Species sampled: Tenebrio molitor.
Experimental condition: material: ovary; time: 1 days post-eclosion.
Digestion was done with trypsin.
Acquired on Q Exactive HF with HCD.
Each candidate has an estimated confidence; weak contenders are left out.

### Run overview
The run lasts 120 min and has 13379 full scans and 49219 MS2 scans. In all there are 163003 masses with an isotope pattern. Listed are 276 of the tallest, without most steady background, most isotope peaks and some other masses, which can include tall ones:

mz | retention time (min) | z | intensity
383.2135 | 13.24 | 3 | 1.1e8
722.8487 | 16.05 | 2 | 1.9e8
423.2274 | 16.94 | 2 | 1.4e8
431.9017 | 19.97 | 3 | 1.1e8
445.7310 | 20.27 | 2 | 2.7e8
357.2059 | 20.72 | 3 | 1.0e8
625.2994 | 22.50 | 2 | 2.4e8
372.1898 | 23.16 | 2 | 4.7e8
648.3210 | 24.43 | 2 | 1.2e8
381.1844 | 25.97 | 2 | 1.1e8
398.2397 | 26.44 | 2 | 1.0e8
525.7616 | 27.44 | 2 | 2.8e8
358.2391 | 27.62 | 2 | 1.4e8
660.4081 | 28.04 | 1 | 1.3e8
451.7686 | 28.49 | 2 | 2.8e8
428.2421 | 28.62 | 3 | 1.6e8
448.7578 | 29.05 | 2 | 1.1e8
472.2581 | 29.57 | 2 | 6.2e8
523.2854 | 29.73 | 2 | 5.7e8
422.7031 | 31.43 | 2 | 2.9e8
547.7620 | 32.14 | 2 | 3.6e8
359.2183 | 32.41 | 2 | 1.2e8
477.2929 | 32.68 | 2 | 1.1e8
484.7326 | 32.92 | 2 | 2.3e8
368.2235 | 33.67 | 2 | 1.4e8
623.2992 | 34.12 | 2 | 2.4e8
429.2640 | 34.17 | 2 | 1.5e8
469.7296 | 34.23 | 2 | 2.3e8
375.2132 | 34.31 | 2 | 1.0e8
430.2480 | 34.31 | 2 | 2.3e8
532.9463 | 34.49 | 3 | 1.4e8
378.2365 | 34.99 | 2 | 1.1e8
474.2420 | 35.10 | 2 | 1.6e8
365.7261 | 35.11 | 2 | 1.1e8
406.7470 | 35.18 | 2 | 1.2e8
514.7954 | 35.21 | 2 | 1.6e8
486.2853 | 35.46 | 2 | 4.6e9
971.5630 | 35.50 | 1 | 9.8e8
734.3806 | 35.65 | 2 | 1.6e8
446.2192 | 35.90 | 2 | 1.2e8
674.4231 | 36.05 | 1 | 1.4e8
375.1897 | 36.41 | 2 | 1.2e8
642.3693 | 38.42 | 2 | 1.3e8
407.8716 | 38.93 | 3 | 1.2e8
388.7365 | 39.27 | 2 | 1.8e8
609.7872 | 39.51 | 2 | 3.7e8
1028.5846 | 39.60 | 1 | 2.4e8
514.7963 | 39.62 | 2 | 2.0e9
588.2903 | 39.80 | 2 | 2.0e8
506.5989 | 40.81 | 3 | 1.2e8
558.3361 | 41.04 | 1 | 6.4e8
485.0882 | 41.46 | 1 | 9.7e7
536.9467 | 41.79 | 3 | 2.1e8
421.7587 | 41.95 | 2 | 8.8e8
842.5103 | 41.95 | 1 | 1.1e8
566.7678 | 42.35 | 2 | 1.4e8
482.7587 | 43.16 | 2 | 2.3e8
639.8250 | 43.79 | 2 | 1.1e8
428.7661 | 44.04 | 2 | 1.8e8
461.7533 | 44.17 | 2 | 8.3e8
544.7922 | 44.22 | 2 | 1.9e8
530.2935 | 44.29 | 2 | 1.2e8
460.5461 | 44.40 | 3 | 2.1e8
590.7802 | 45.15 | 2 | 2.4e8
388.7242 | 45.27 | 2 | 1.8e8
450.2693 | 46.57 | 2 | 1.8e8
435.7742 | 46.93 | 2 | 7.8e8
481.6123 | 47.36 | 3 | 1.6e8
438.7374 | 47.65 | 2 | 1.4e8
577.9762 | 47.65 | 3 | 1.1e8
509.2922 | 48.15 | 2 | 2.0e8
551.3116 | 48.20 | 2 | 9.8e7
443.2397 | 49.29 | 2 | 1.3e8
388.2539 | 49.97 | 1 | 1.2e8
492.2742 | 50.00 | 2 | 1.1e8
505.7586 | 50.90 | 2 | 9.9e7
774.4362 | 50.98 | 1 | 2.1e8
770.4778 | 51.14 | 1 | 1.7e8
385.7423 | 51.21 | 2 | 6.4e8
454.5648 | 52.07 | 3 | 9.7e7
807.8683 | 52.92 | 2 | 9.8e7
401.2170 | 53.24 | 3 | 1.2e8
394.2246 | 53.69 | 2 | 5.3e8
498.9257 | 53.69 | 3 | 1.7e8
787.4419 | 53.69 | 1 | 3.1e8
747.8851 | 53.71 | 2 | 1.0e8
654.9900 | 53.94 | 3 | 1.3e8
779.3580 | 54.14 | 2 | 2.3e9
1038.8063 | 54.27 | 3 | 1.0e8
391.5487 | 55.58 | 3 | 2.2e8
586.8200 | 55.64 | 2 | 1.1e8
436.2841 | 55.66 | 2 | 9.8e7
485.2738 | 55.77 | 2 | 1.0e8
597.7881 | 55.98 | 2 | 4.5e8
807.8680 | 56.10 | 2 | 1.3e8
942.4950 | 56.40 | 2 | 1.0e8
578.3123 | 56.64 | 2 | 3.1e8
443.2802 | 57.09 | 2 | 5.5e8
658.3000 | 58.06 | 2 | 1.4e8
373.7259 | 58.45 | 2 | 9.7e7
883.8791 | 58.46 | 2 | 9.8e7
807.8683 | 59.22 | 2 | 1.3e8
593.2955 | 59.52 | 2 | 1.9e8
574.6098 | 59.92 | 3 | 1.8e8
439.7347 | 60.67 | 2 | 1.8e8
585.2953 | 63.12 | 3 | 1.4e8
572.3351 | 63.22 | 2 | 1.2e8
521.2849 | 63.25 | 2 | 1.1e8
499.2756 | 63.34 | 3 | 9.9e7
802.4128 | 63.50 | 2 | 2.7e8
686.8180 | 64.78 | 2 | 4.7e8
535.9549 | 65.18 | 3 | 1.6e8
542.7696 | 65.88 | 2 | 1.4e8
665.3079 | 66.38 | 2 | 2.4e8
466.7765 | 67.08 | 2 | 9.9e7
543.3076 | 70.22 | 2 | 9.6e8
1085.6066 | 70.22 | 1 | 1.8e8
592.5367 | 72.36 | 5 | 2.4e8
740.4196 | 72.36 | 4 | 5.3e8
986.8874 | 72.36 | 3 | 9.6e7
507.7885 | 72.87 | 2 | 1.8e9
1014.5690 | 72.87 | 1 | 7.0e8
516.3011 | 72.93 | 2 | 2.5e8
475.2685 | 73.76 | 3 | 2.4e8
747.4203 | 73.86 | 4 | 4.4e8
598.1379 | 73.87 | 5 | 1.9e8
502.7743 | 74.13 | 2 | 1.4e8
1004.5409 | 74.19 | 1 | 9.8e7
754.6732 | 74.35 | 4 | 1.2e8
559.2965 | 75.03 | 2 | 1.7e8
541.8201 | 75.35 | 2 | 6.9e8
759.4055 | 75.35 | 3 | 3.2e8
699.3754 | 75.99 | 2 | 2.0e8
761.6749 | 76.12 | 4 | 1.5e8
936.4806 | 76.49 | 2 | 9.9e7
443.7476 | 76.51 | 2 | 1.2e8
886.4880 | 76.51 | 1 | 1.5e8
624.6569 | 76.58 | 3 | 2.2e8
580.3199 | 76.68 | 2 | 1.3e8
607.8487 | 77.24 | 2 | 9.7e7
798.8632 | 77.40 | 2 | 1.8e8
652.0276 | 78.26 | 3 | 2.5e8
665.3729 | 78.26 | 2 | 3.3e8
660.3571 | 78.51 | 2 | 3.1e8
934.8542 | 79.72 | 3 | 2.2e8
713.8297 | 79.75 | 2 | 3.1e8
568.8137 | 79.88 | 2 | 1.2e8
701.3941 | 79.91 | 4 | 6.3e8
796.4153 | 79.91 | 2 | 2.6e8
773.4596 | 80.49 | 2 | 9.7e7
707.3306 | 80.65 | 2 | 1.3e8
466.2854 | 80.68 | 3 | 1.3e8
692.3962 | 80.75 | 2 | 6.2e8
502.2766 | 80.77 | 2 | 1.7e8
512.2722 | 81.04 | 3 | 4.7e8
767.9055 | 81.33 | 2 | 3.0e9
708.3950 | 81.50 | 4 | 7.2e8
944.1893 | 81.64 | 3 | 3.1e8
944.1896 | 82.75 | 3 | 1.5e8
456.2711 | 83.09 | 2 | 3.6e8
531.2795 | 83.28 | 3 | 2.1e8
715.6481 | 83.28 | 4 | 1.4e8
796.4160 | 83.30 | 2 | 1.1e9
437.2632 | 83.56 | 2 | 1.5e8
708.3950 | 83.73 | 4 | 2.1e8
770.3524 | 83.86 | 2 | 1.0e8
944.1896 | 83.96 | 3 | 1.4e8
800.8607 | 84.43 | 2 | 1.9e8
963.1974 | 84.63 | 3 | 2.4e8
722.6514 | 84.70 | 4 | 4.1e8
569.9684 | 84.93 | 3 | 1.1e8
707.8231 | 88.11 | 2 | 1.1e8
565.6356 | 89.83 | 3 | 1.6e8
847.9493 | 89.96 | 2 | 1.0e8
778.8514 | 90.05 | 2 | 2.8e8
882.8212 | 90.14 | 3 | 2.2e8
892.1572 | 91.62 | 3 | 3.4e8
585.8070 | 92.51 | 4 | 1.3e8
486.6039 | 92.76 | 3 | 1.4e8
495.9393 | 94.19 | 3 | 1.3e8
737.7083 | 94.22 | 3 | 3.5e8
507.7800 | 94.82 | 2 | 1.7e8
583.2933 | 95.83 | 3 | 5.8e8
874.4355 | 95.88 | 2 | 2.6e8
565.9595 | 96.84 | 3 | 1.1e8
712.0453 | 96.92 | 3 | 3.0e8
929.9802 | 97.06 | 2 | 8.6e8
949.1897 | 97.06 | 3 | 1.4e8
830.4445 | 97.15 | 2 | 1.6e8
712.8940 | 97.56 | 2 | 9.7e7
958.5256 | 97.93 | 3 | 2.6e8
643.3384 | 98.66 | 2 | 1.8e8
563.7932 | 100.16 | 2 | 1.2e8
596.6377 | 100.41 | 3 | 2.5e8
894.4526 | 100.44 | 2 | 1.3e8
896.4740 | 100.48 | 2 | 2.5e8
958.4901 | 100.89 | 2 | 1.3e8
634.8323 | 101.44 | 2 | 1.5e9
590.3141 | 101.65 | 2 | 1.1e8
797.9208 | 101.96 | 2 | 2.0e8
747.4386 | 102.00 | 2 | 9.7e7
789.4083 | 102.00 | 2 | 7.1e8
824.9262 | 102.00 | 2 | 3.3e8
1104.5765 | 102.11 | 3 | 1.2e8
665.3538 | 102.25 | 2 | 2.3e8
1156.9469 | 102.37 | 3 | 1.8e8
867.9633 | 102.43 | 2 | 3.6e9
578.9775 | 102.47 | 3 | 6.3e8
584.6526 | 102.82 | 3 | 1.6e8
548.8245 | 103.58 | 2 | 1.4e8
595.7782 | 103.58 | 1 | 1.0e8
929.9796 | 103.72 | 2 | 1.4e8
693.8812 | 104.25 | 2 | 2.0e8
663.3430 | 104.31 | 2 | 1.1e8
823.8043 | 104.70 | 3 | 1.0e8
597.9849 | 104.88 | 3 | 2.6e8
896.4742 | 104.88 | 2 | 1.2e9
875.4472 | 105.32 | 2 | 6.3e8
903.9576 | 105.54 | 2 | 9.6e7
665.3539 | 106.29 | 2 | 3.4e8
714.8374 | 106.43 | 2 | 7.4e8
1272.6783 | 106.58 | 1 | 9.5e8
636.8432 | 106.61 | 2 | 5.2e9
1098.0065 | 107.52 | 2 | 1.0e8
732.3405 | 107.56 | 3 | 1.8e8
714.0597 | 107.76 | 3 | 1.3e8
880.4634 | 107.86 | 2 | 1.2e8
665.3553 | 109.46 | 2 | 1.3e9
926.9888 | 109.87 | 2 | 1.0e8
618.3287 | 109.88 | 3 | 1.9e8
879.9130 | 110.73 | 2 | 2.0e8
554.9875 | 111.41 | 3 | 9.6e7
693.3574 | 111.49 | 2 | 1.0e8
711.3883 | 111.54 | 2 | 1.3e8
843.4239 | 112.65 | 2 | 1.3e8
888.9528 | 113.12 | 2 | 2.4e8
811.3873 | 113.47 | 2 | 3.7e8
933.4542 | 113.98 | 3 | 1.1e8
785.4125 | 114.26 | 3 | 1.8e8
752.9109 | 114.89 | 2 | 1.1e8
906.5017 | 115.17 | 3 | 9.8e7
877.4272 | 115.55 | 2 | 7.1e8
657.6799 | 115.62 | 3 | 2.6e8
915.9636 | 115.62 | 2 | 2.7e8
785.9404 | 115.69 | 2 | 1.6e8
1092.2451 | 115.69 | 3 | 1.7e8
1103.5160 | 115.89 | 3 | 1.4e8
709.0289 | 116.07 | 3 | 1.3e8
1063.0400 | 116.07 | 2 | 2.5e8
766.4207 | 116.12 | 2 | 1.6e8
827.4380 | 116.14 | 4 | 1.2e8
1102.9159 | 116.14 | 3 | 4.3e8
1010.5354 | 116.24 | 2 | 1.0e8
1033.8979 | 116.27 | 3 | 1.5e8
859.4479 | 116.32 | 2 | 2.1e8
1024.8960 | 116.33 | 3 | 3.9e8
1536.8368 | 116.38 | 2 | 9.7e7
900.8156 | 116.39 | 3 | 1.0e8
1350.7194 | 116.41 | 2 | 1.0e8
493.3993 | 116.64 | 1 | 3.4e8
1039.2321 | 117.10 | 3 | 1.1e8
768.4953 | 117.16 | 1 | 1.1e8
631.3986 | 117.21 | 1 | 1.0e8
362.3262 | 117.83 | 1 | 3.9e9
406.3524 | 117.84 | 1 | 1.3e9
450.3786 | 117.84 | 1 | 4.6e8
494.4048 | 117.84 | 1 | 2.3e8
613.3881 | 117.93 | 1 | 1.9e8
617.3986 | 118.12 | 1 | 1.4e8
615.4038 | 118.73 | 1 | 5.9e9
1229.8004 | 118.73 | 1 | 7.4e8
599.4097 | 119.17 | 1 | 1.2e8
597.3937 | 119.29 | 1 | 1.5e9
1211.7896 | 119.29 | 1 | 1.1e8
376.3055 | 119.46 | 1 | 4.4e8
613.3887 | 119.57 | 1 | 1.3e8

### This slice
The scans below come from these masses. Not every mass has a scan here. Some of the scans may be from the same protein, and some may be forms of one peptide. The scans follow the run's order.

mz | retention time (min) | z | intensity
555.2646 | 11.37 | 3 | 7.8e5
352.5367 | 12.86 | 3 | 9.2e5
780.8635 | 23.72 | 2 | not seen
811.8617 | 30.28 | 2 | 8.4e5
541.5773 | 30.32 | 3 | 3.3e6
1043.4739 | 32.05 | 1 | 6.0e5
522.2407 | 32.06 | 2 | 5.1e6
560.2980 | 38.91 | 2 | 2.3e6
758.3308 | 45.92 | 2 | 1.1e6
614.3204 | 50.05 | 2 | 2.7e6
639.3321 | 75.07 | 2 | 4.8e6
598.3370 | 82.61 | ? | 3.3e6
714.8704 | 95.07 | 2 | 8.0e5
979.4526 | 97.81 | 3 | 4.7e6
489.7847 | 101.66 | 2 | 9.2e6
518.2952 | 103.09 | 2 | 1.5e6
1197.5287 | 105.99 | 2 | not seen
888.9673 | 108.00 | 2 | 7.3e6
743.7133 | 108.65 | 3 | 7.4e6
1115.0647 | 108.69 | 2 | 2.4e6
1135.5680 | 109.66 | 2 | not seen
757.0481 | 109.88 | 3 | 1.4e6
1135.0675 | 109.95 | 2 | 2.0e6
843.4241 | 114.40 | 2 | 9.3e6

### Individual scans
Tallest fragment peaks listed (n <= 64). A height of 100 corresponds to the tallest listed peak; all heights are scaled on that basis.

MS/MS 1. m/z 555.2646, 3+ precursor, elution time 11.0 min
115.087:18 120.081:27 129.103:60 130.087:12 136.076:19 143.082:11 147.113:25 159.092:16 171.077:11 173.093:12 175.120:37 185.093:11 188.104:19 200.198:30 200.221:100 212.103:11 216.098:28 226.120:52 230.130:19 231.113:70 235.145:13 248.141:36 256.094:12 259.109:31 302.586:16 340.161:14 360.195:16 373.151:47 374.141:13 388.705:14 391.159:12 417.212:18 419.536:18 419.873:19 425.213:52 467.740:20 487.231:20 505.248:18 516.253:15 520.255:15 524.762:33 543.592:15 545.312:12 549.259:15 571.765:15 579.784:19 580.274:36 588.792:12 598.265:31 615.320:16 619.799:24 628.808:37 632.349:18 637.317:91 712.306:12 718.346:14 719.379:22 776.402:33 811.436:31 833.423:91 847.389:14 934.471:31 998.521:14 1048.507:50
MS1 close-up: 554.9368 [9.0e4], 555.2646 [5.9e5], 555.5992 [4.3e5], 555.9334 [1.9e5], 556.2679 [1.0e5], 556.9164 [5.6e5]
What it could be: {"QFDPQNTGGSSQNKR": 0.99}
From: Protein-tyrosine-phosphatase (GEV33_009699, A0A8J6LBD8)
Peak assignments: 833.423 y8, 637.317 y12^2, 425.213 y12^3, 226.120 int(PQ), 1048.507 y10, 373.151 b3-H2O, 175.120 y1, 628.808 y12-NH3^2, 580.274 y11-NH3^2, 248.141 a2, 776.402 y7, 524.762 y10^2, 259.109 b2-NH3, 598.265 b5-H2O, 934.471 y9, 216.098 int(NT), 120.081 F immonium, 719.379 y6, 467.740 y9^2, 188.104 int(NT-CO), 579.784 y11-H2O^2, 632.349 y5, 417.212 y8^2, 360.195 y6^2, 615.320 y5-NH3, 549.259 precursor-H2O^3, 516.253 y10-NH3^2, 340.161 int(PQN), 388.705 y7^2, 588.792 y11^2, 391.159 b3, 712.306 b6-H2O, 545.312 y4

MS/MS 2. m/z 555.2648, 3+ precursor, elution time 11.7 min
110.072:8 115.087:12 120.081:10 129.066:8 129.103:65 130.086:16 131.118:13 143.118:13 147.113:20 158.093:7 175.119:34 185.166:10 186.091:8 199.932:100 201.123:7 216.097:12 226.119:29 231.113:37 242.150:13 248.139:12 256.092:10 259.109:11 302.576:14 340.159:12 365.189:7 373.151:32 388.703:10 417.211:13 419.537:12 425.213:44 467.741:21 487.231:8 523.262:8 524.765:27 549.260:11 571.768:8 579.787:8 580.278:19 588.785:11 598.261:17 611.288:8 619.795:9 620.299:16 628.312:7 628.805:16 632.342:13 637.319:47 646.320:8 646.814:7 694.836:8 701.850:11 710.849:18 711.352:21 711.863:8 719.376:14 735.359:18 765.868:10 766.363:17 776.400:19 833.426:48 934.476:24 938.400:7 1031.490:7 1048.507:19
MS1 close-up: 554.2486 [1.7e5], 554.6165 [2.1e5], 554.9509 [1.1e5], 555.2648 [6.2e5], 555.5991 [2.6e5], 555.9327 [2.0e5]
The same precursor as scan 1. The peaks in common include scan 1's y8^2, y9, y9^2, y10, y10^2, y11^2, y12^2 and y12^3.
What it could be: {"QFDPQNTGGSSQNKR": 0.99}
From: Protein-tyrosine-phosphatase (GEV33_009699, A0A8J6LBD8)
Peak assignments: 833.426 y8, 637.319 y12^2, 425.213 y12^3, 175.119 y1, 373.151 b3-H2O, 226.119 int(PQ), 524.765 y10^2, 934.476 y9, 467.741 y9^2, 776.400 y7, 580.278 y11-NH3^2, 1048.507 y10, 598.261 b5-H2O, 628.805 y12-NH3^2, 719.376 y6, 417.211 y8^2, 632.342 y5, 248.139 a2, 216.097 int(NT), 340.159 int(PQN), 549.260 precursor-H2O^3, 259.109 b2-NH3, 588.785 y11^2, 120.081 F immonium, 388.703 y7^2, 579.787 y11-H2O^2, 694.836 y13^2, 628.312 y12-H2O^2, 158.093 y1-NH3, 1031.490 y10-NH3

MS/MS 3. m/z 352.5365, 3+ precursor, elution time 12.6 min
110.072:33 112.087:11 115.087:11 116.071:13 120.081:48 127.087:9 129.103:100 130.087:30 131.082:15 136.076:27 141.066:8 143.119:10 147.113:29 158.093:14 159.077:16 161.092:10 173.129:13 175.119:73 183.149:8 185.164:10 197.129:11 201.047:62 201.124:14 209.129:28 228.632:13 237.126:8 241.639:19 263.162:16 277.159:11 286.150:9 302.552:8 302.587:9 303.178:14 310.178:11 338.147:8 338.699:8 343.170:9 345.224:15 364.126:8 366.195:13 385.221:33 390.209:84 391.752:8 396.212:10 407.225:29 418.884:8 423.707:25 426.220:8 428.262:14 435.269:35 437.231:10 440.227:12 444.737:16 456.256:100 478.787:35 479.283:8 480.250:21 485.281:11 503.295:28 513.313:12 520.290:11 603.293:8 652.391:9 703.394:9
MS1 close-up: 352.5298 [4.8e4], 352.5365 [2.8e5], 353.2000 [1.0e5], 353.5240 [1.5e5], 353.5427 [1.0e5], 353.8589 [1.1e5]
What it could be: {"LRDAPLSQR": 0.95}
From: GDP-Man:Man(3)GlcNAc(2)-PP-Dol alpha-1,2-mannosyltransferase (GEV33_013548, A0A8J6L7W3)
Peak assignments: 456.256 b4, 390.209 y3, 175.119 y1, 385.221 b3, 503.295 y4, 428.262 a4, 158.093 y1-NH3, 303.178 y2, 228.632 b4^2, 440.227 int(RDAP), 277.159 b5^2, 112.087 R-NH3 immonium, 485.281 y4-H2O, 286.150 y2-NH3, 343.170 int(RDA), 127.087 b2-NH3^2

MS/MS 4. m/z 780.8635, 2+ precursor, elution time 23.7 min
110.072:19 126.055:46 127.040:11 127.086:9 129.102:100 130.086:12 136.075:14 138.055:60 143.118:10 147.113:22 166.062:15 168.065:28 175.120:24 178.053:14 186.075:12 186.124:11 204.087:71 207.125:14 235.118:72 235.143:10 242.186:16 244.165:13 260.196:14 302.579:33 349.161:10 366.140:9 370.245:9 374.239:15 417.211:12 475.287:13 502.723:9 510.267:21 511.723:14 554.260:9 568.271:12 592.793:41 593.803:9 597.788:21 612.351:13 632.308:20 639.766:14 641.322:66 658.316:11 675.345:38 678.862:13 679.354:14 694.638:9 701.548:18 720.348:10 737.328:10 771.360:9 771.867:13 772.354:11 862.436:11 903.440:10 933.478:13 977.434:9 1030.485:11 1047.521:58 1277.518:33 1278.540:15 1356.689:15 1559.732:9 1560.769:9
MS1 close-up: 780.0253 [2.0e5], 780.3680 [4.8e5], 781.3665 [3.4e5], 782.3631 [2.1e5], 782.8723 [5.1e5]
What it could be: {"YDPHNASYHTNLK selected as M+1": 0.90}
From: Protein-tyrosine-phosphatase (GEV33_009699, A0A8J6LBD8)
Peak assignments: 129.102 y1-H2O, 641.322 y11^2, 1047.521 y9, 592.793 y10^2, 147.113 y1, 632.308 y11-H2O^2, 110.072 H immonium, 242.186 y2-H2O, 374.239 y3, 136.075 Y immonium, 260.196 y2, 475.287 y4, 771.867 precursor-H2O^2 13C, 612.351 y5, 933.478 y8, 130.086 y1-NH3, 862.436 y7, 1030.485 y9-NH3, 349.161 int(PHN), 771.360 precursor-H2O^2, 1559.732 precursor

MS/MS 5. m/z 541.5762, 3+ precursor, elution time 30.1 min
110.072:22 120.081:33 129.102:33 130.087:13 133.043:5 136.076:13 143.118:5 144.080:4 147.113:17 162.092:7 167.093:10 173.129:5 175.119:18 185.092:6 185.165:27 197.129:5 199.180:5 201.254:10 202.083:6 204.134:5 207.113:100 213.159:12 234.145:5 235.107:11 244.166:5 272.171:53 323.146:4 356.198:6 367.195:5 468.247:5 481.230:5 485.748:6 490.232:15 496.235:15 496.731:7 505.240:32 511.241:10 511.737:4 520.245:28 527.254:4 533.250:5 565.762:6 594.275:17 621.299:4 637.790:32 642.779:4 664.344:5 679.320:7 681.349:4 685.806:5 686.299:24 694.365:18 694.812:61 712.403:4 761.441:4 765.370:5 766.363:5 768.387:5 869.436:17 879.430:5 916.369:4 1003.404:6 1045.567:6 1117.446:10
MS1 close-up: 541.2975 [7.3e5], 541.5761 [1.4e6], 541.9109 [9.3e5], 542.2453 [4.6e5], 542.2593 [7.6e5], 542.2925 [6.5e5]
What it could be: {"SFNSGC[+57.0215]C[+57.0215]VPGREPR": 0.99}
From: GDP-Man:Man(3)GlcNAc(2)-PP-Dol alpha-1,2-mannosyltransferase (GEV33_013548, A0A8J6L7W3)
Peak assignments: 207.113 a2, 694.812 y12^2, 272.171 y2, 120.081 F immonium, 637.790 y11^2, 686.299 y12-NH3^2, 175.119 y1, 694.365 y6-NH3, 594.275 y10^2, 235.107 b2, 202.083 int(NS), 485.748 y8^2, 356.198 y6^2, 565.762 y9^2, 133.043 C(cam) immonium, 197.129 int(VP), 685.806 y12-H2O^2

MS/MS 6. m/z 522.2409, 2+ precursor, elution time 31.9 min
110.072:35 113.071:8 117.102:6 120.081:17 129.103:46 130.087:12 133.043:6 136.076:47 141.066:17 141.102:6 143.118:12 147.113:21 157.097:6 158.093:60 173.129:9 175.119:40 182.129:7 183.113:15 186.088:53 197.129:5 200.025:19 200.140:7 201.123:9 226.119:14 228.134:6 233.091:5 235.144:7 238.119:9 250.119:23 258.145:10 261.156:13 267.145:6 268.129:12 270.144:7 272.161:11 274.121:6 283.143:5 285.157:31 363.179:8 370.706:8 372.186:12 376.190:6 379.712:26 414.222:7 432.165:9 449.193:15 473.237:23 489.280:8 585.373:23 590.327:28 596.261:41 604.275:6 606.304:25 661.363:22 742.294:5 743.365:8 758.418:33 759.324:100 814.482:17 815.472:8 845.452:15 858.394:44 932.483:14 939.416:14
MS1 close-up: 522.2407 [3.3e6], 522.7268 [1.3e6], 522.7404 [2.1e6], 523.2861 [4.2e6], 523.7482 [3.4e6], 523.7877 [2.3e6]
What it could be: {"NAVYFC[+57.0215]NR": 0.99}
From: Protein-tyrosine-phosphatase (GEV33_009699, A0A8J6LBD8)
Peak assignments: 759.324 y5, 158.093 a2, 186.088 b2, 136.076 Y immonium, 858.394 y6, 596.261 y4, 175.119 y1, 285.157 b3, 120.081 F immonium, 449.193 y3, 268.129 b3-NH3, 432.165 y3-NH3, 267.145 b3-H2O, 133.043 C(cam) immonium, 742.294 y5-NH3

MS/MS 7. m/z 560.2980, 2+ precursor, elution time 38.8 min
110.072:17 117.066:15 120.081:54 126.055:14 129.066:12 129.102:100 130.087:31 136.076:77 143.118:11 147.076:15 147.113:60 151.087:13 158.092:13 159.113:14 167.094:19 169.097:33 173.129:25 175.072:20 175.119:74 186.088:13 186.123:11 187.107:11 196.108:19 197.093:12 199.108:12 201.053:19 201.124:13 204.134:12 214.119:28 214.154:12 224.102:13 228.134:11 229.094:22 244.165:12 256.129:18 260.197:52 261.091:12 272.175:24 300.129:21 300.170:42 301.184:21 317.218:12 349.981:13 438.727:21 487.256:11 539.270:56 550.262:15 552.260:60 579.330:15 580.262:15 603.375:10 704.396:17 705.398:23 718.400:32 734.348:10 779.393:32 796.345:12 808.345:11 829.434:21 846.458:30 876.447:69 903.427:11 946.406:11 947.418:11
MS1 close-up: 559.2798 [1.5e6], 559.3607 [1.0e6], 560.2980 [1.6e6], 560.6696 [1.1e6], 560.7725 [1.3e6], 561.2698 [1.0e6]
What it could be: {"SSVQDETIIK": 0.95}
From: GDP-Man:Man(3)GlcNAc(2)-PP-Dol alpha-1,2-mannosyltransferase (GEV33_013548, A0A8J6L7W3)
Peak assignments: 129.102 y1-H2O, 147.113 y1, 260.197 y2, 718.400 y6, 130.087 y1-NH3, 846.458 y7, 829.434 y7-NH3, 175.072 b2, 256.129 b3-H2O, 147.076 a2, 603.375 y5

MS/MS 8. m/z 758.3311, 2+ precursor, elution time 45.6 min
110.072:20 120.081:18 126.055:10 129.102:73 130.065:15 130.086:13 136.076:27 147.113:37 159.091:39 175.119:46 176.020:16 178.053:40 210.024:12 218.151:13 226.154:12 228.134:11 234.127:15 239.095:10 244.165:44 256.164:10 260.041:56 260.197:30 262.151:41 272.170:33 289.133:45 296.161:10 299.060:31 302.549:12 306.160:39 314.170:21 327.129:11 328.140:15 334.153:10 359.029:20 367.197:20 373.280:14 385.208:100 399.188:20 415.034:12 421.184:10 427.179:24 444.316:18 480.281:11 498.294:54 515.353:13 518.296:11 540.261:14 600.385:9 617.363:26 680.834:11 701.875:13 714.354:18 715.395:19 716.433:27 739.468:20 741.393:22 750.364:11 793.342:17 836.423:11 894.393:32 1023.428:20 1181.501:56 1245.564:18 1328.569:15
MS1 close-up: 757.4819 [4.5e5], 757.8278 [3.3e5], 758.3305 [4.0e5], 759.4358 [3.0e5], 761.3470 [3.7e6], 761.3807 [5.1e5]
What it could be: {"WFSAETNNTSDSR selected as M+1": 0.99}
From: GDP-Man:Man(3)GlcNAc(2)-PP-Dol alpha-1,2-mannosyltransferase (GEV33_013548, A0A8J6L7W3)
Peak assignments: 1181.501 y11, 175.119 y1, 262.151 y2, 306.160 a2, 159.091 W immonium, 894.393 y8, 1023.428 y9, 120.081 F immonium, 793.342 y7, 1328.569 y12, 421.184 b3, 334.153 b2

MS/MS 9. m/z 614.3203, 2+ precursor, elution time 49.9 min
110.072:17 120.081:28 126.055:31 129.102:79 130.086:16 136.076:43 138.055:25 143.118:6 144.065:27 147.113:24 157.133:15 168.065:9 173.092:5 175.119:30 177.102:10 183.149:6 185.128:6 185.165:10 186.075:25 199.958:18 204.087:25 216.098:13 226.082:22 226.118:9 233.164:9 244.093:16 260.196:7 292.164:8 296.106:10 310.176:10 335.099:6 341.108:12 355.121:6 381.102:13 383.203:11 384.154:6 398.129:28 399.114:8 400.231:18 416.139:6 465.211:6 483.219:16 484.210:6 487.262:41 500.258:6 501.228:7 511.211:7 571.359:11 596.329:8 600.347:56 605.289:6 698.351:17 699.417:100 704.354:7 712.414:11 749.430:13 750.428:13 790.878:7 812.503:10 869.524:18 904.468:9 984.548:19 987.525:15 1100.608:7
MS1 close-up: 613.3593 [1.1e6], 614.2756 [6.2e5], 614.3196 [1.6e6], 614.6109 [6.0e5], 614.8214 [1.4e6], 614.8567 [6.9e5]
What it could be: {"ENDGIVLSPQR": 0.99}
From: GDP-Man:Man(3)GlcNAc(2)-PP-Dol alpha-1,2-mannosyltransferase (GEV33_013548, A0A8J6L7W3)
Peak assignments: 699.417 y6, 600.347 y5, 487.262 y4, 175.119 y1, 398.129 b4-H2O, 226.082 b2-H2O, 984.548 y9, 400.231 y3, 869.524 y8, 244.093 b2, 216.098 a2, 341.108 b3-H2O, 383.203 y3-NH3, 812.503 y7, 399.114 b4-NH3, 292.164 y5-NH3^2, 511.211 b5-H2O, 416.139 b4

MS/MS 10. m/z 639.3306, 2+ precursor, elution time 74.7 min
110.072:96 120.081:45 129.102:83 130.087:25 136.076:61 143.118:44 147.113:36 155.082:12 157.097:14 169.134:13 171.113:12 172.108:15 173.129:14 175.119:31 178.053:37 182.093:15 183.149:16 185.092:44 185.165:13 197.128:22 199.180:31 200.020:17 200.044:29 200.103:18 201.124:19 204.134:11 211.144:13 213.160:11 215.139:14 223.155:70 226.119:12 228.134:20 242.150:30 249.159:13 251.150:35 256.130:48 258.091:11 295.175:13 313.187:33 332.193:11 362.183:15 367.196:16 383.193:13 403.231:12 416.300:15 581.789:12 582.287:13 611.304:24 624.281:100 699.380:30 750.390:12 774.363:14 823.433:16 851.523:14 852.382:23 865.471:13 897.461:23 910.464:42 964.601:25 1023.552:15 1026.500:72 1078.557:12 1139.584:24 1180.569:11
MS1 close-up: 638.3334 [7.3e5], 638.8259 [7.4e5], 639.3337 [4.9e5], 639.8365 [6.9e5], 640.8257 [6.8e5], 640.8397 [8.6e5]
What it could be: {"QALILDPC[+57.0215]YGK": 0.99}
From: Protein-tyrosine-phosphatase (GEV33_009699, A0A8J6LBD8)
Peak assignments: 624.281 y5, 129.102 y1-H2O, 136.076 Y immonium, 147.113 y1, 313.187 b3, 130.087 y1-NH3, 200.103 b2, 367.196 y3, 182.093 b2-H2O, 172.108 a2, 295.175 b3-H2O, 1078.557 y9, 204.134 y2

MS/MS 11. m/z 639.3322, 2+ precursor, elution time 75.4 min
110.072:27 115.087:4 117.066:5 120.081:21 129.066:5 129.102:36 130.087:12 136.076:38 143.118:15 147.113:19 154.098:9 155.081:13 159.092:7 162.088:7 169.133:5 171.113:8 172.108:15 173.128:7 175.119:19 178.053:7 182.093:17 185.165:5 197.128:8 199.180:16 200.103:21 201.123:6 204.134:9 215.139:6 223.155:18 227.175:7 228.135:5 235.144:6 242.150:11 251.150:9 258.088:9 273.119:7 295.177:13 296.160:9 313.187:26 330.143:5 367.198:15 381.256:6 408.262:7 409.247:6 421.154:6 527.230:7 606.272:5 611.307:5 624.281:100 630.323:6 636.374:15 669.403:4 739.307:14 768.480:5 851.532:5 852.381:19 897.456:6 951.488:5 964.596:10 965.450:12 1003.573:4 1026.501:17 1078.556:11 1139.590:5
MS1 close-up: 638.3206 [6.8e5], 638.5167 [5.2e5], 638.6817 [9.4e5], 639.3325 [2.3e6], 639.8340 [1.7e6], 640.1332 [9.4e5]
The same precursor as scan 10. The peaks in common include scan 10's b2, b3, y1, y2, y3, y5 and y9.
What it could be: {"QALILDPC[+57.0215]YGK": 0.99}
From: Protein-tyrosine-phosphatase (GEV33_009699, A0A8J6LBD8)
Peak assignments: 624.281 y5, 136.076 Y immonium, 129.102 y1-H2O, 313.187 b3, 200.103 b2, 147.113 y1, 182.093 b2-H2O, 199.180 int(LI-CO), 367.198 y3, 636.374 b6-H2O, 172.108 a2, 739.307 y6, 295.177 b3-H2O, 130.087 y1-NH3, 1078.556 y9, 204.134 y2, 296.160 b3-NH3, 258.088 int(PC[+57.0215]), 527.230 y4, 227.175 int(LI), 408.262 b4-H2O, 421.154 int(PC[+57.0215]Y), 630.323 precursor-H2O^2, 409.247 b4-NH3

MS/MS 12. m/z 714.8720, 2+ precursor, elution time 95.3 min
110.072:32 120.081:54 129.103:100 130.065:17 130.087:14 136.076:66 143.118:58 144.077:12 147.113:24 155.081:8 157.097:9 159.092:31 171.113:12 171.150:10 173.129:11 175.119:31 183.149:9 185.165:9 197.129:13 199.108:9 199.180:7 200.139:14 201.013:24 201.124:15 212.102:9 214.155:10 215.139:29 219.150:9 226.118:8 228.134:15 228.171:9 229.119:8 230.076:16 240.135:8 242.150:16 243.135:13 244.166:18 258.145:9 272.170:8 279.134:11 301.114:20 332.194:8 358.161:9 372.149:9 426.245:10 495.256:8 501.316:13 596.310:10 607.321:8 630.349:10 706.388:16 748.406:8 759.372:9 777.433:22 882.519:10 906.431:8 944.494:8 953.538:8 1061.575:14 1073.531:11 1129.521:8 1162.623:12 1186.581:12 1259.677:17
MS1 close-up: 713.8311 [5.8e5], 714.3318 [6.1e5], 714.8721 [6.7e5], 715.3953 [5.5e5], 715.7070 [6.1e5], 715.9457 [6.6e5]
What it could be: {"DNAAIQLLNEAEK": 0.65}
From: Inosine/uridine-preferring nucleoside hydrolase domain-containing protein (GEV33_013488, A0A8J6LDP9), if the peptide is right
Peak assignments: 129.103 y1-H2O, 147.113 y1, 301.114 b3, 230.076 b2, 130.087 y1-NH3, 372.149 b4, 258.145 y2-H2O, 944.494 y8
Likely co-fragmented peptide: LEDYFYTYGQK/2 at m/z 713.83, with 243.135 b2, 332.194 y3, 358.161 b3, 495.256 y4, 906.431 y7

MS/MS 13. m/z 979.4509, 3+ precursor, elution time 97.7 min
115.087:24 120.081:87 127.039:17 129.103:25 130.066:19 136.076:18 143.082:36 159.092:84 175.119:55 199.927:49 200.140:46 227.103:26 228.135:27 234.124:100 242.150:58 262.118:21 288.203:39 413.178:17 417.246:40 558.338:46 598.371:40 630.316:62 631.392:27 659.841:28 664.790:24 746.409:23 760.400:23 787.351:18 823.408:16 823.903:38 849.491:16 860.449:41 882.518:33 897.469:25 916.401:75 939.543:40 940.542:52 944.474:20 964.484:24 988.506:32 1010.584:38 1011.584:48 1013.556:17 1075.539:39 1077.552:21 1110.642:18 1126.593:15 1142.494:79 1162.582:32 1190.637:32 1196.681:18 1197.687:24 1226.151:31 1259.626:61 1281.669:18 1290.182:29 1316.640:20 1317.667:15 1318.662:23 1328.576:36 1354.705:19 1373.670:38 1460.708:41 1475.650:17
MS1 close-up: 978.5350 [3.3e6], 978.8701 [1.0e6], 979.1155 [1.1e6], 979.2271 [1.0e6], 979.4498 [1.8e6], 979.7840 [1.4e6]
What it could be: {"IGESRDEEPEWFSGGPSSQNDTIELR selected as M+1": 0.99}
From: GDP-Man:Man(3)GlcNAc(2)-PP-Dol alpha-1,2-mannosyltransferase (GEV33_013548, A0A8J6L7W3)
Peak assignments: 120.081 F immonium, 159.092 W immonium, 1142.494 b10, 916.401 b8, 630.316 y11^2, 1259.626 y11, 175.119 y1, 1460.708 y14, 860.449 y7, 417.246 y3, 288.203 y2, 1075.539 y9, 1373.670 y13, 1328.576 b11, 988.506 y8, 1162.582 y10, 227.103 int(EP), 664.790 b11^2, 746.409 y6, 1316.640 y12, 787.351 b7, 1475.650 b12

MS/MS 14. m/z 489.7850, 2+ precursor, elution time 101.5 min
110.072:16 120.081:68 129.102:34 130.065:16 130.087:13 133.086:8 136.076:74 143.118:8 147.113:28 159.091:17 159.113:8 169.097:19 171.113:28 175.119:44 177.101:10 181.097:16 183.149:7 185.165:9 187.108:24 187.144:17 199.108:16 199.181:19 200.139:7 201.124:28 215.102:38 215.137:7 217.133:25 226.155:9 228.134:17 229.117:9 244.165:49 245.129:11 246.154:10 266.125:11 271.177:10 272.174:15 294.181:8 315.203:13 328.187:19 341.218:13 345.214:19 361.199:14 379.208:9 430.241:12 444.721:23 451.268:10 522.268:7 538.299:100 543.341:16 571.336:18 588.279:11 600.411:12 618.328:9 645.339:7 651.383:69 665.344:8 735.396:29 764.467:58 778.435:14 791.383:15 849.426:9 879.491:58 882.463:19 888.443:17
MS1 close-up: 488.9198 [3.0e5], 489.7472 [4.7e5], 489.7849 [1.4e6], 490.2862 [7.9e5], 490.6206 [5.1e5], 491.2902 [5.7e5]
What it could be: {"VDLLSYIR": 0.99}
From: Protein-tyrosine-phosphatase (GEV33_009699, A0A8J6LBD8)
Peak assignments: 538.299 y4, 136.076 Y immonium, 651.383 y5, 764.467 y6, 879.491 y7, 175.119 y1, 215.102 b2, 187.108 a2, 328.187 b3, 271.177 y2-NH3, 451.268 y3

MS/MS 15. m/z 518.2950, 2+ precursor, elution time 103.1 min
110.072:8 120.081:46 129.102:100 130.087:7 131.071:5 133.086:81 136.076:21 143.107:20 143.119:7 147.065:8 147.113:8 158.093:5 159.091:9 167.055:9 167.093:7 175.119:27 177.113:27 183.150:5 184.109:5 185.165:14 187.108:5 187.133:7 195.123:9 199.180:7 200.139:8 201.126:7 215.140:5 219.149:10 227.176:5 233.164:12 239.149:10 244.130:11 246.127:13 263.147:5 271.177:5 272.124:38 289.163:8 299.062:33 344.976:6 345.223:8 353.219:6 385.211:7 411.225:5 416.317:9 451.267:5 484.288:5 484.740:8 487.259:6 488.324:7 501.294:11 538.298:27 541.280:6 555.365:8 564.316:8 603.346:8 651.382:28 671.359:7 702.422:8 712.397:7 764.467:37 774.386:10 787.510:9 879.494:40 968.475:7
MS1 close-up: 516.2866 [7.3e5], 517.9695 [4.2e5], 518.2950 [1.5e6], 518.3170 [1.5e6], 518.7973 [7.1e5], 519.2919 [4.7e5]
Relative to scan 14, this peptide measures about 57.02 Da heavier. The peaks in common include scan 14's y1, y3, y4, y5, y6 and y7. Shifted by that mass: that scan's b2 to 272.124, b3 to 385.211.
What it could be: {"[+57.0215]-VDLLSYIR": 0.85}
From: Protein-tyrosine-phosphatase (GEV33_009699, A0A8J6LBD8)
Peak assignments: 129.102 a1, 879.494 y7, 272.124 b2, 764.467 y6, 651.382 y5, 538.298 y4, 175.119 y1, 136.076 Y immonium, 244.130 a2, 385.211 b3, 271.177 y2-NH3, 451.267 y3, 158.093 y1-NH3

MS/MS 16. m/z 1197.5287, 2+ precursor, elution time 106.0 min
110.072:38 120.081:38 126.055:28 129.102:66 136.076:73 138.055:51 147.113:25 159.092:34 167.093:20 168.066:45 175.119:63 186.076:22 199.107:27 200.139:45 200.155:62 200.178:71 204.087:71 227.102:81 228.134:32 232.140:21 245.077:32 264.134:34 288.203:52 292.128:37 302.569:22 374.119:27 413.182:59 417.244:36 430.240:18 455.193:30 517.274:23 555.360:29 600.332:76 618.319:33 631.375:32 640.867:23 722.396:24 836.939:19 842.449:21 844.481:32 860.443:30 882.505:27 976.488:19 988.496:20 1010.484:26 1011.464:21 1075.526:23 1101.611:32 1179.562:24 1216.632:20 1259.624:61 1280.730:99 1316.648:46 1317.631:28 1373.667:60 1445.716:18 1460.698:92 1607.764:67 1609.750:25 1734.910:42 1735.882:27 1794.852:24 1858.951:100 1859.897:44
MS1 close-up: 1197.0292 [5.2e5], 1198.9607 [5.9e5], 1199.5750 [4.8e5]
What it could be: {"DEEPEWFSGGPSSQNDTIELR selected as M+1": 0.99}
From: GDP-Man:Man(3)GlcNAc(2)-PP-Dol alpha-1,2-mannosyltransferase (GEV33_013548, A0A8J6L7W3)
Peak assignments: 1460.698 y14, 1607.764 y15, 175.119 y1, 1259.624 y11, 1373.667 y13, 413.182 int(PEW), 288.203 y2, 1316.648 y12, 120.081 F immonium, 292.128 int(FSG), 417.244 y3, 159.092 W immonium, 631.375 y5, 245.077 b2, 860.443 y7, 374.119 b3, 1010.484 y18^2, 1075.526 y9, 988.496 y8

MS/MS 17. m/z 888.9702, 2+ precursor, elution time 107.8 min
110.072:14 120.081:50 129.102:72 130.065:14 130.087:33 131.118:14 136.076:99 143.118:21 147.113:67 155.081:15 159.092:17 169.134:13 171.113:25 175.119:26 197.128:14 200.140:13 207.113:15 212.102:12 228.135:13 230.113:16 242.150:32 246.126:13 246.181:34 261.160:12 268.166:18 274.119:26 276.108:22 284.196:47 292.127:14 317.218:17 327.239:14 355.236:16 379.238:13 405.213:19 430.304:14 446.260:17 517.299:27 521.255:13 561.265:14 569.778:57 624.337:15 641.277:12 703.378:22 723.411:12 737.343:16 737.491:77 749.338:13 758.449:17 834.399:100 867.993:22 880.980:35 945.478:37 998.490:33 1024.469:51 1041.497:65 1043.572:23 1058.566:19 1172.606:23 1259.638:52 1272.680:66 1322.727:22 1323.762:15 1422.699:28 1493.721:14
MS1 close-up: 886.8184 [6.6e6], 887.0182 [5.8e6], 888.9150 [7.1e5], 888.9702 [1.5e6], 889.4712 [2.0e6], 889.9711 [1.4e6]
What it could be: {"LGIAYSNLNQWAEAVK": 0.99}
From: Protein-tyrosine-phosphatase (GEV33_009699, A0A8J6LBD8)
Peak assignments: 136.076 Y immonium, 129.102 y1-H2O, 147.113 y1, 1259.638 y11, 284.196 b3, 945.478 y8, 246.181 y2, 130.087 y1-NH3, 242.150 int(GIA), 1422.699 y12, 517.299 y5, 171.113 b2, 1172.606 y10, 703.378 y6, 143.118 a2, 405.213 int(GIAY), 1058.566 y9, 446.260 y4, 317.218 y3, 159.092 W immonium, 355.236 b4, 327.239 a4

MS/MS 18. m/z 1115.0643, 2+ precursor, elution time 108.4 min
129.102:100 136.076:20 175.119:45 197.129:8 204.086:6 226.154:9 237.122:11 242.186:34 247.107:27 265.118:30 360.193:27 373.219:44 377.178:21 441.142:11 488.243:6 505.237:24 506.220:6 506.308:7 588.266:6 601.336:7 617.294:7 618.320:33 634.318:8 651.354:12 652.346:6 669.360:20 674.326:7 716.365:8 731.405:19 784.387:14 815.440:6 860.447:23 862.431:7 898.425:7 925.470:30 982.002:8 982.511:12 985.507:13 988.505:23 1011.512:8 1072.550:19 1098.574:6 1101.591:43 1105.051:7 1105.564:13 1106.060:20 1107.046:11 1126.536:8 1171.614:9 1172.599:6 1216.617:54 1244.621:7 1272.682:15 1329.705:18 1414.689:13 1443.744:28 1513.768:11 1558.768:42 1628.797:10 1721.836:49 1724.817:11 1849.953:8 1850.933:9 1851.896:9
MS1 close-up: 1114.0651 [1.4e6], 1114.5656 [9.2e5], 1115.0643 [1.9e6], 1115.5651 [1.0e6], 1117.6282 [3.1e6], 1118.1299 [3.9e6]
What it could be: {"KPDFLDVNEVSPTIWDPTR": 0.99}
From: GDP-Man:Man(3)GlcNAc(2)-PP-Dol alpha-1,2-mannosyltransferase (GEV33_013548, A0A8J6L7W3)
Peak assignments: 1216.617 a11, 175.119 y1, 373.219 y3, 1106.060 precursor-H2O^2, 1072.550 y9, 1414.689 y12, 985.507 y8, 1724.817 y15-NH3, 1513.768 y13, 1628.797 y14, 226.154 b2, 1171.614 y10, 716.365 b6, 674.326 y5, 601.336 b5, 1244.621 b11, 862.431 b15-H2O^2, 815.440 b7, 588.266 int(PDFLD), 488.243 b4

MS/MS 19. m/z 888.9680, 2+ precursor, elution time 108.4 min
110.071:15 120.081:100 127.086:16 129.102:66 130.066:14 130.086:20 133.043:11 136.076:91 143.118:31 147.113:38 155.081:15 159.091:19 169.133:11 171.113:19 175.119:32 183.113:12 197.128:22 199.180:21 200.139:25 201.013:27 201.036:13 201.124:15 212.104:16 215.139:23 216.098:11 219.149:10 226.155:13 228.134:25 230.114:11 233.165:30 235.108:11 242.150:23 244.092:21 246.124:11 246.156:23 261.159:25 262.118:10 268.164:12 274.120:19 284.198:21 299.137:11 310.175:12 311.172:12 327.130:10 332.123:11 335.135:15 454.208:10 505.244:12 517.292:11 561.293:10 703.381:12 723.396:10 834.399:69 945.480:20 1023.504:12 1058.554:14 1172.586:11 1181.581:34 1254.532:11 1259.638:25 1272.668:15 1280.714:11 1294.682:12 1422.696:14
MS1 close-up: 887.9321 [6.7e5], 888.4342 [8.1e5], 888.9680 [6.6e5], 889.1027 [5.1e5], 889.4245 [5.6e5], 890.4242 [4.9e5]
The same precursor as scan 17. The peaks in common include scan 17's y1, y5, y6, y8, y9, y10, y11 and y12.
What it could be: {"LGIAYSNLNQWAEAVK": 0.99}
From: Protein-tyrosine-phosphatase (GEV33_009699, A0A8J6LBD8)
Peak assignments: 136.076 Y immonium, 129.102 y1-H2O, 147.113 y1, 143.118 a2, 1259.638 y11, 242.150 int(GIA), 284.198 b3, 130.086 y1-NH3, 945.480 y8, 171.113 b2, 159.091 W immonium, 1058.554 y9, 1422.696 y12, 703.381 y6, 517.292 y5, 1172.586 y10

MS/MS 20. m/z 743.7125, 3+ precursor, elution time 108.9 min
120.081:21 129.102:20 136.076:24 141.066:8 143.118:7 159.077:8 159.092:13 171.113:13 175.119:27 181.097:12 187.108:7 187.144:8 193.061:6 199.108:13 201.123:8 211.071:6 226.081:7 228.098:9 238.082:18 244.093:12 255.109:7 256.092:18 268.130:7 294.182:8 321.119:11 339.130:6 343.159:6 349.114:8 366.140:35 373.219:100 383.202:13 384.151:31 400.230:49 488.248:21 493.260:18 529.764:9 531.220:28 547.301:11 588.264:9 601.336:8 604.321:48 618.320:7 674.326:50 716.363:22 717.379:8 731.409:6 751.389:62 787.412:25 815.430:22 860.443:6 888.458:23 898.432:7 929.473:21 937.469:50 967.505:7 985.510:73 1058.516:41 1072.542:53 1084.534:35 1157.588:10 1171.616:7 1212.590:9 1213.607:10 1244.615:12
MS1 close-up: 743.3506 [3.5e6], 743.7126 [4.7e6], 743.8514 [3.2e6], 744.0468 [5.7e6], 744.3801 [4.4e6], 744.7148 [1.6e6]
Same neutral mass as scan 18, at another charge and at about the same time. Shared peaks include scan 18's b7, b11, y1, y3, y5, y8, y9 and y10.
What it could be: {"KPDFLDVNEVSPTIWDPTR": 0.99}
From: GDP-Man:Man(3)GlcNAc(2)-PP-Dol alpha-1,2-mannosyltransferase (GEV33_013548, A0A8J6L7W3)
Peak assignments: 373.219 y3, 985.510 y8, 1072.542 y9, 674.326 y5, 1058.516 b9, 175.119 y1, 787.412 y6, 888.458 y7, 815.430 b7, 716.363 b6, 120.081 F immonium, 488.248 b4, 929.473 b8, 493.260 y8^2, 171.113 int(PT-CO), 199.108 int(PT), 159.092 W immonium, 1244.615 b11, 244.093 int(NE), 181.097 int(PT-H2O), 1157.588 b10, 588.264 int(PDFLD), 529.764 b9^2, 601.336 b5, 967.505 y8-H2O, 1171.616 y10, 226.081 int(NE-H2O), 187.108 int(VS), 343.159 int(VNE)

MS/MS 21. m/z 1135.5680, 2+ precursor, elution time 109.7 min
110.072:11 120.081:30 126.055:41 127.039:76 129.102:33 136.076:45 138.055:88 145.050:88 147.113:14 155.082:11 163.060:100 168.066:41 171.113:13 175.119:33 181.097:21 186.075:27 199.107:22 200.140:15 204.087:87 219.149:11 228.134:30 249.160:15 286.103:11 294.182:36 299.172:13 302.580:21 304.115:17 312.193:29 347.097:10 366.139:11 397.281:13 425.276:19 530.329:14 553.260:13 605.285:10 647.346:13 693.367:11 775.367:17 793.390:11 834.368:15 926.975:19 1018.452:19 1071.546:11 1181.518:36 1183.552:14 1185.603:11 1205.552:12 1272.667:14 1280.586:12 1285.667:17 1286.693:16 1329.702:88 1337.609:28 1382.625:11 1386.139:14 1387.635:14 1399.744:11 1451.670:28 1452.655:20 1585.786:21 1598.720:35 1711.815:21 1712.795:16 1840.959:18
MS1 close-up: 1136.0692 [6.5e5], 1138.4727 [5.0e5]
What it could be: {"SDTIPGLPGLLTNGVGGDGDTNAK selected as M+1": 0.80}
From: GDP-Man:Man(3)GlcNAc(2)-PP-Dol alpha-1,2-mannosyltransferase (GEV33_013548, A0A8J6L7W3), if the peptide is right
Peak assignments: 129.102 y1-H2O, 1585.786 y17, 926.975 y20^2, 304.115 b3, 200.140 y2-H2O, 834.368 y9, 147.113 y1, 553.260 b6-H2O, 1205.552 y13, 286.103 b3-H2O, 793.390 y17^2, 605.285 y6

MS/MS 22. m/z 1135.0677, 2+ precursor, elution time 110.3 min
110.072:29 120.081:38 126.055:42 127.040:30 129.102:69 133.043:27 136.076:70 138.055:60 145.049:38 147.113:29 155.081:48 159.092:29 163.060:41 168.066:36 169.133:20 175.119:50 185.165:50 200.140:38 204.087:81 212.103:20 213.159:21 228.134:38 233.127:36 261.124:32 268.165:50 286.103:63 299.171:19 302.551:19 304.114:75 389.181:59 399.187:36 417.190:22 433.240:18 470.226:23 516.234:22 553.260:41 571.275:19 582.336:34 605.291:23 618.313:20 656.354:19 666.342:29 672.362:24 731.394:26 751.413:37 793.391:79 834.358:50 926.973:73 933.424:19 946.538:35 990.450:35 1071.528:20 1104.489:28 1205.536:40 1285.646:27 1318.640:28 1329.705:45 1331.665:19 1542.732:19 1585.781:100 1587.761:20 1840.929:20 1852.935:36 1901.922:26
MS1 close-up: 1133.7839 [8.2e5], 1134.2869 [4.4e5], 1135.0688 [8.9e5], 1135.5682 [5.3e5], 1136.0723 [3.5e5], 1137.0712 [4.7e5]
What it could be: {"SDTIPGLPGLLTNGVGGDGDTNAK": 0.99}
From: GDP-Man:Man(3)GlcNAc(2)-PP-Dol alpha-1,2-mannosyltransferase (GEV33_013548, A0A8J6L7W3)
Peak assignments: 1585.781 y17, 793.391 y17^2, 304.114 b3, 926.973 y20^2, 129.102 y1-H2O, 286.103 b3-H2O, 834.358 y9, 268.165 int(IPG), 553.260 b6-H2O, 1205.536 y13, 200.140 y2-H2O, 1852.935 y20, 399.187 b4-H2O, 990.450 y11, 147.113 y1, 666.342 b7-H2O, 1104.489 y12, 605.291 y6, 571.275 b6, 933.424 y10, 433.240 y4

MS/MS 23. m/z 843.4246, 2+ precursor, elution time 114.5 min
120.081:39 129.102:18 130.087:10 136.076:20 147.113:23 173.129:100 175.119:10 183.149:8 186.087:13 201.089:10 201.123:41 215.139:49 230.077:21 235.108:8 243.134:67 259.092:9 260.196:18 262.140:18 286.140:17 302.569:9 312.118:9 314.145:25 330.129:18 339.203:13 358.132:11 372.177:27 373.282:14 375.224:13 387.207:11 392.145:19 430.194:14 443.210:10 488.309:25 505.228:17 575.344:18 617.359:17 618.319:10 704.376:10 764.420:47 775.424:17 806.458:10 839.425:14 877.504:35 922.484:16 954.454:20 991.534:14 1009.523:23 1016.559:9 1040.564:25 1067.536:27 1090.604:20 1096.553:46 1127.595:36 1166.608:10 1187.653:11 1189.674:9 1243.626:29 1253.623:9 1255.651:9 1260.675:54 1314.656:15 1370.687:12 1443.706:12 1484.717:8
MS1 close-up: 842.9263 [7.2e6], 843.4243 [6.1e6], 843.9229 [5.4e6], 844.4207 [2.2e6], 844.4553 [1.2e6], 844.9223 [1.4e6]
What it could be: {"SLNDQSYIFEDILK selected as M+1": 0.99}
From: GDP-Man:Man(3)GlcNAc(2)-PP-Dol alpha-1,2-mannosyltransferase (GEV33_013548, A0A8J6L7W3)
Peak assignments: 173.129 a2, 764.420 y6, 201.123 b2, 120.081 F immonium, 1127.595 y9, 877.504 y7, 1040.564 y8, 488.309 y4, 147.113 y1, 136.076 Y immonium, 392.145 int(FED), 260.196 y2, 129.102 y1-H2O, 617.359 y5, 505.228 int(IFED), 373.282 y3, 430.194 b4, 1370.687 y11, 130.087 y1-NH3, 1255.651 y10, 1484.717 y12

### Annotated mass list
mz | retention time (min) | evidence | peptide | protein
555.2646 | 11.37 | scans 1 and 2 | QFDPQNTGGSSQNKR | Protein-tyrosine-phosphatase (A0A8J6LBD8)
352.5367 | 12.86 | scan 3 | LRDAPLSQR | GDP-Man:Man(3)GlcNAc(2)-PP-Dol alpha-1,2-mannosyltransferase (A0A8J6L7W3)
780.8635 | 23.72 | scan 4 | YDPHNASYHTNLK selected as M+1 | Protein-tyrosine-phosphatase (A0A8J6LBD8)
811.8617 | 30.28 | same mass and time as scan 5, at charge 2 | SFNSGC[+57.0215]C[+57.0215]VPGREPR | GDP-Man:Man(3)GlcNAc(2)-PP-Dol alpha-1,2-mannosyltransferase (A0A8J6L7W3)
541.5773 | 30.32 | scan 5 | SFNSGC[+57.0215]C[+57.0215]VPGREPR | GDP-Man:Man(3)GlcNAc(2)-PP-Dol alpha-1,2-mannosyltransferase (A0A8J6L7W3)
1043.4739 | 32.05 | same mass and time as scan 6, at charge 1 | NAVYFC[+57.0215]NR | Protein-tyrosine-phosphatase (A0A8J6LBD8)
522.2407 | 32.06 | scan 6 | NAVYFC[+57.0215]NR | Protein-tyrosine-phosphatase (A0A8J6LBD8)
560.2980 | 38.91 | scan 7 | SSVQDETIIK | GDP-Man:Man(3)GlcNAc(2)-PP-Dol alpha-1,2-mannosyltransferase (A0A8J6L7W3)
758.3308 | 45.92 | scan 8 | WFSAETNNTSDSR selected as M+1 | GDP-Man:Man(3)GlcNAc(2)-PP-Dol alpha-1,2-mannosyltransferase (A0A8J6L7W3)
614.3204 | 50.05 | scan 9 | ENDGIVLSPQR | GDP-Man:Man(3)GlcNAc(2)-PP-Dol alpha-1,2-mannosyltransferase (A0A8J6L7W3)
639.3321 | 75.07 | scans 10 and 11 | QALILDPC[+57.0215]YGK | Protein-tyrosine-phosphatase (A0A8J6LBD8)
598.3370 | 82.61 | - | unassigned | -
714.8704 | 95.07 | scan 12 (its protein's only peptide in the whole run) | DNAAIQLLNEAEK (uncertain) | Inosine/uridine-preferring nucleoside hydrolase domain-containing protein (A0A8J6LDP9), if the peptide is right (rests on one peptide)
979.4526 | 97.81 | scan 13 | IGESRDEEPEWFSGGPSSQNDTIELR selected as M+1 | GDP-Man:Man(3)GlcNAc(2)-PP-Dol alpha-1,2-mannosyltransferase (A0A8J6L7W3)
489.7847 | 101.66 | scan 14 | VDLLSYIR | Protein-tyrosine-phosphatase (A0A8J6LBD8)
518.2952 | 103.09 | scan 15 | [+57.0215]-VDLLSYIR | Protein-tyrosine-phosphatase (A0A8J6LBD8)
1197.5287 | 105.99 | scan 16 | DEEPEWFSGGPSSQNDTIELR selected as M+1 | GDP-Man:Man(3)GlcNAc(2)-PP-Dol alpha-1,2-mannosyltransferase (A0A8J6L7W3)
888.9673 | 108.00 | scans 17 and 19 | LGIAYSNLNQWAEAVK | Protein-tyrosine-phosphatase (A0A8J6LBD8)
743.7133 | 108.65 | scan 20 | KPDFLDVNEVSPTIWDPTR | GDP-Man:Man(3)GlcNAc(2)-PP-Dol alpha-1,2-mannosyltransferase (A0A8J6L7W3)
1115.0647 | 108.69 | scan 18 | KPDFLDVNEVSPTIWDPTR | GDP-Man:Man(3)GlcNAc(2)-PP-Dol alpha-1,2-mannosyltransferase (A0A8J6L7W3)
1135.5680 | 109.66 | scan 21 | SDTIPGLPGLLTNGVGGDGDTNAK selected as M+1 (uncertain) | GDP-Man:Man(3)GlcNAc(2)-PP-Dol alpha-1,2-mannosyltransferase (A0A8J6L7W3), if the peptide is right
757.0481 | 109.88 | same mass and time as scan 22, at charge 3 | SDTIPGLPGLLTNGVGGDGDTNAK | GDP-Man:Man(3)GlcNAc(2)-PP-Dol alpha-1,2-mannosyltransferase (A0A8J6L7W3)
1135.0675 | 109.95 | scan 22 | SDTIPGLPGLLTNGVGGDGDTNAK | GDP-Man:Man(3)GlcNAc(2)-PP-Dol alpha-1,2-mannosyltransferase (A0A8J6L7W3)
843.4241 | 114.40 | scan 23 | SLNDQSYIFEDILK selected as M+1 | GDP-Man:Man(3)GlcNAc(2)-PP-Dol alpha-1,2-mannosyltransferase (A0A8J6L7W3)

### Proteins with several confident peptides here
- Scans 1, 2, 4, 6, 10, 11, 14, 15, 17 and 19: 6 peptides of Protein-tyrosine-phosphatase (GEV33_009699, A0A8J6LBD8). These scans cover residues 1256-1263, 1310-1317, 1336-1346, 1351-1366, 1374-1386 and 1456-1470 of its 1482 residues.
- Scans 3, 5, 7, 8, 9, 13, 16, 18, 20, 22 and 23: 10 peptides of GDP-Man:Man(3)GlcNAc(2)-PP-Dol alpha-1,2-mannosyltransferase (GEV33_013548, A0A8J6L7W3). These scans cover residues 1082-1109, 1162-1172, 1174-1187, 1284-1309, 1408-1445, 1451-1463 and 1465-1474 of its 2203 residues. Scan 21 may belong here too.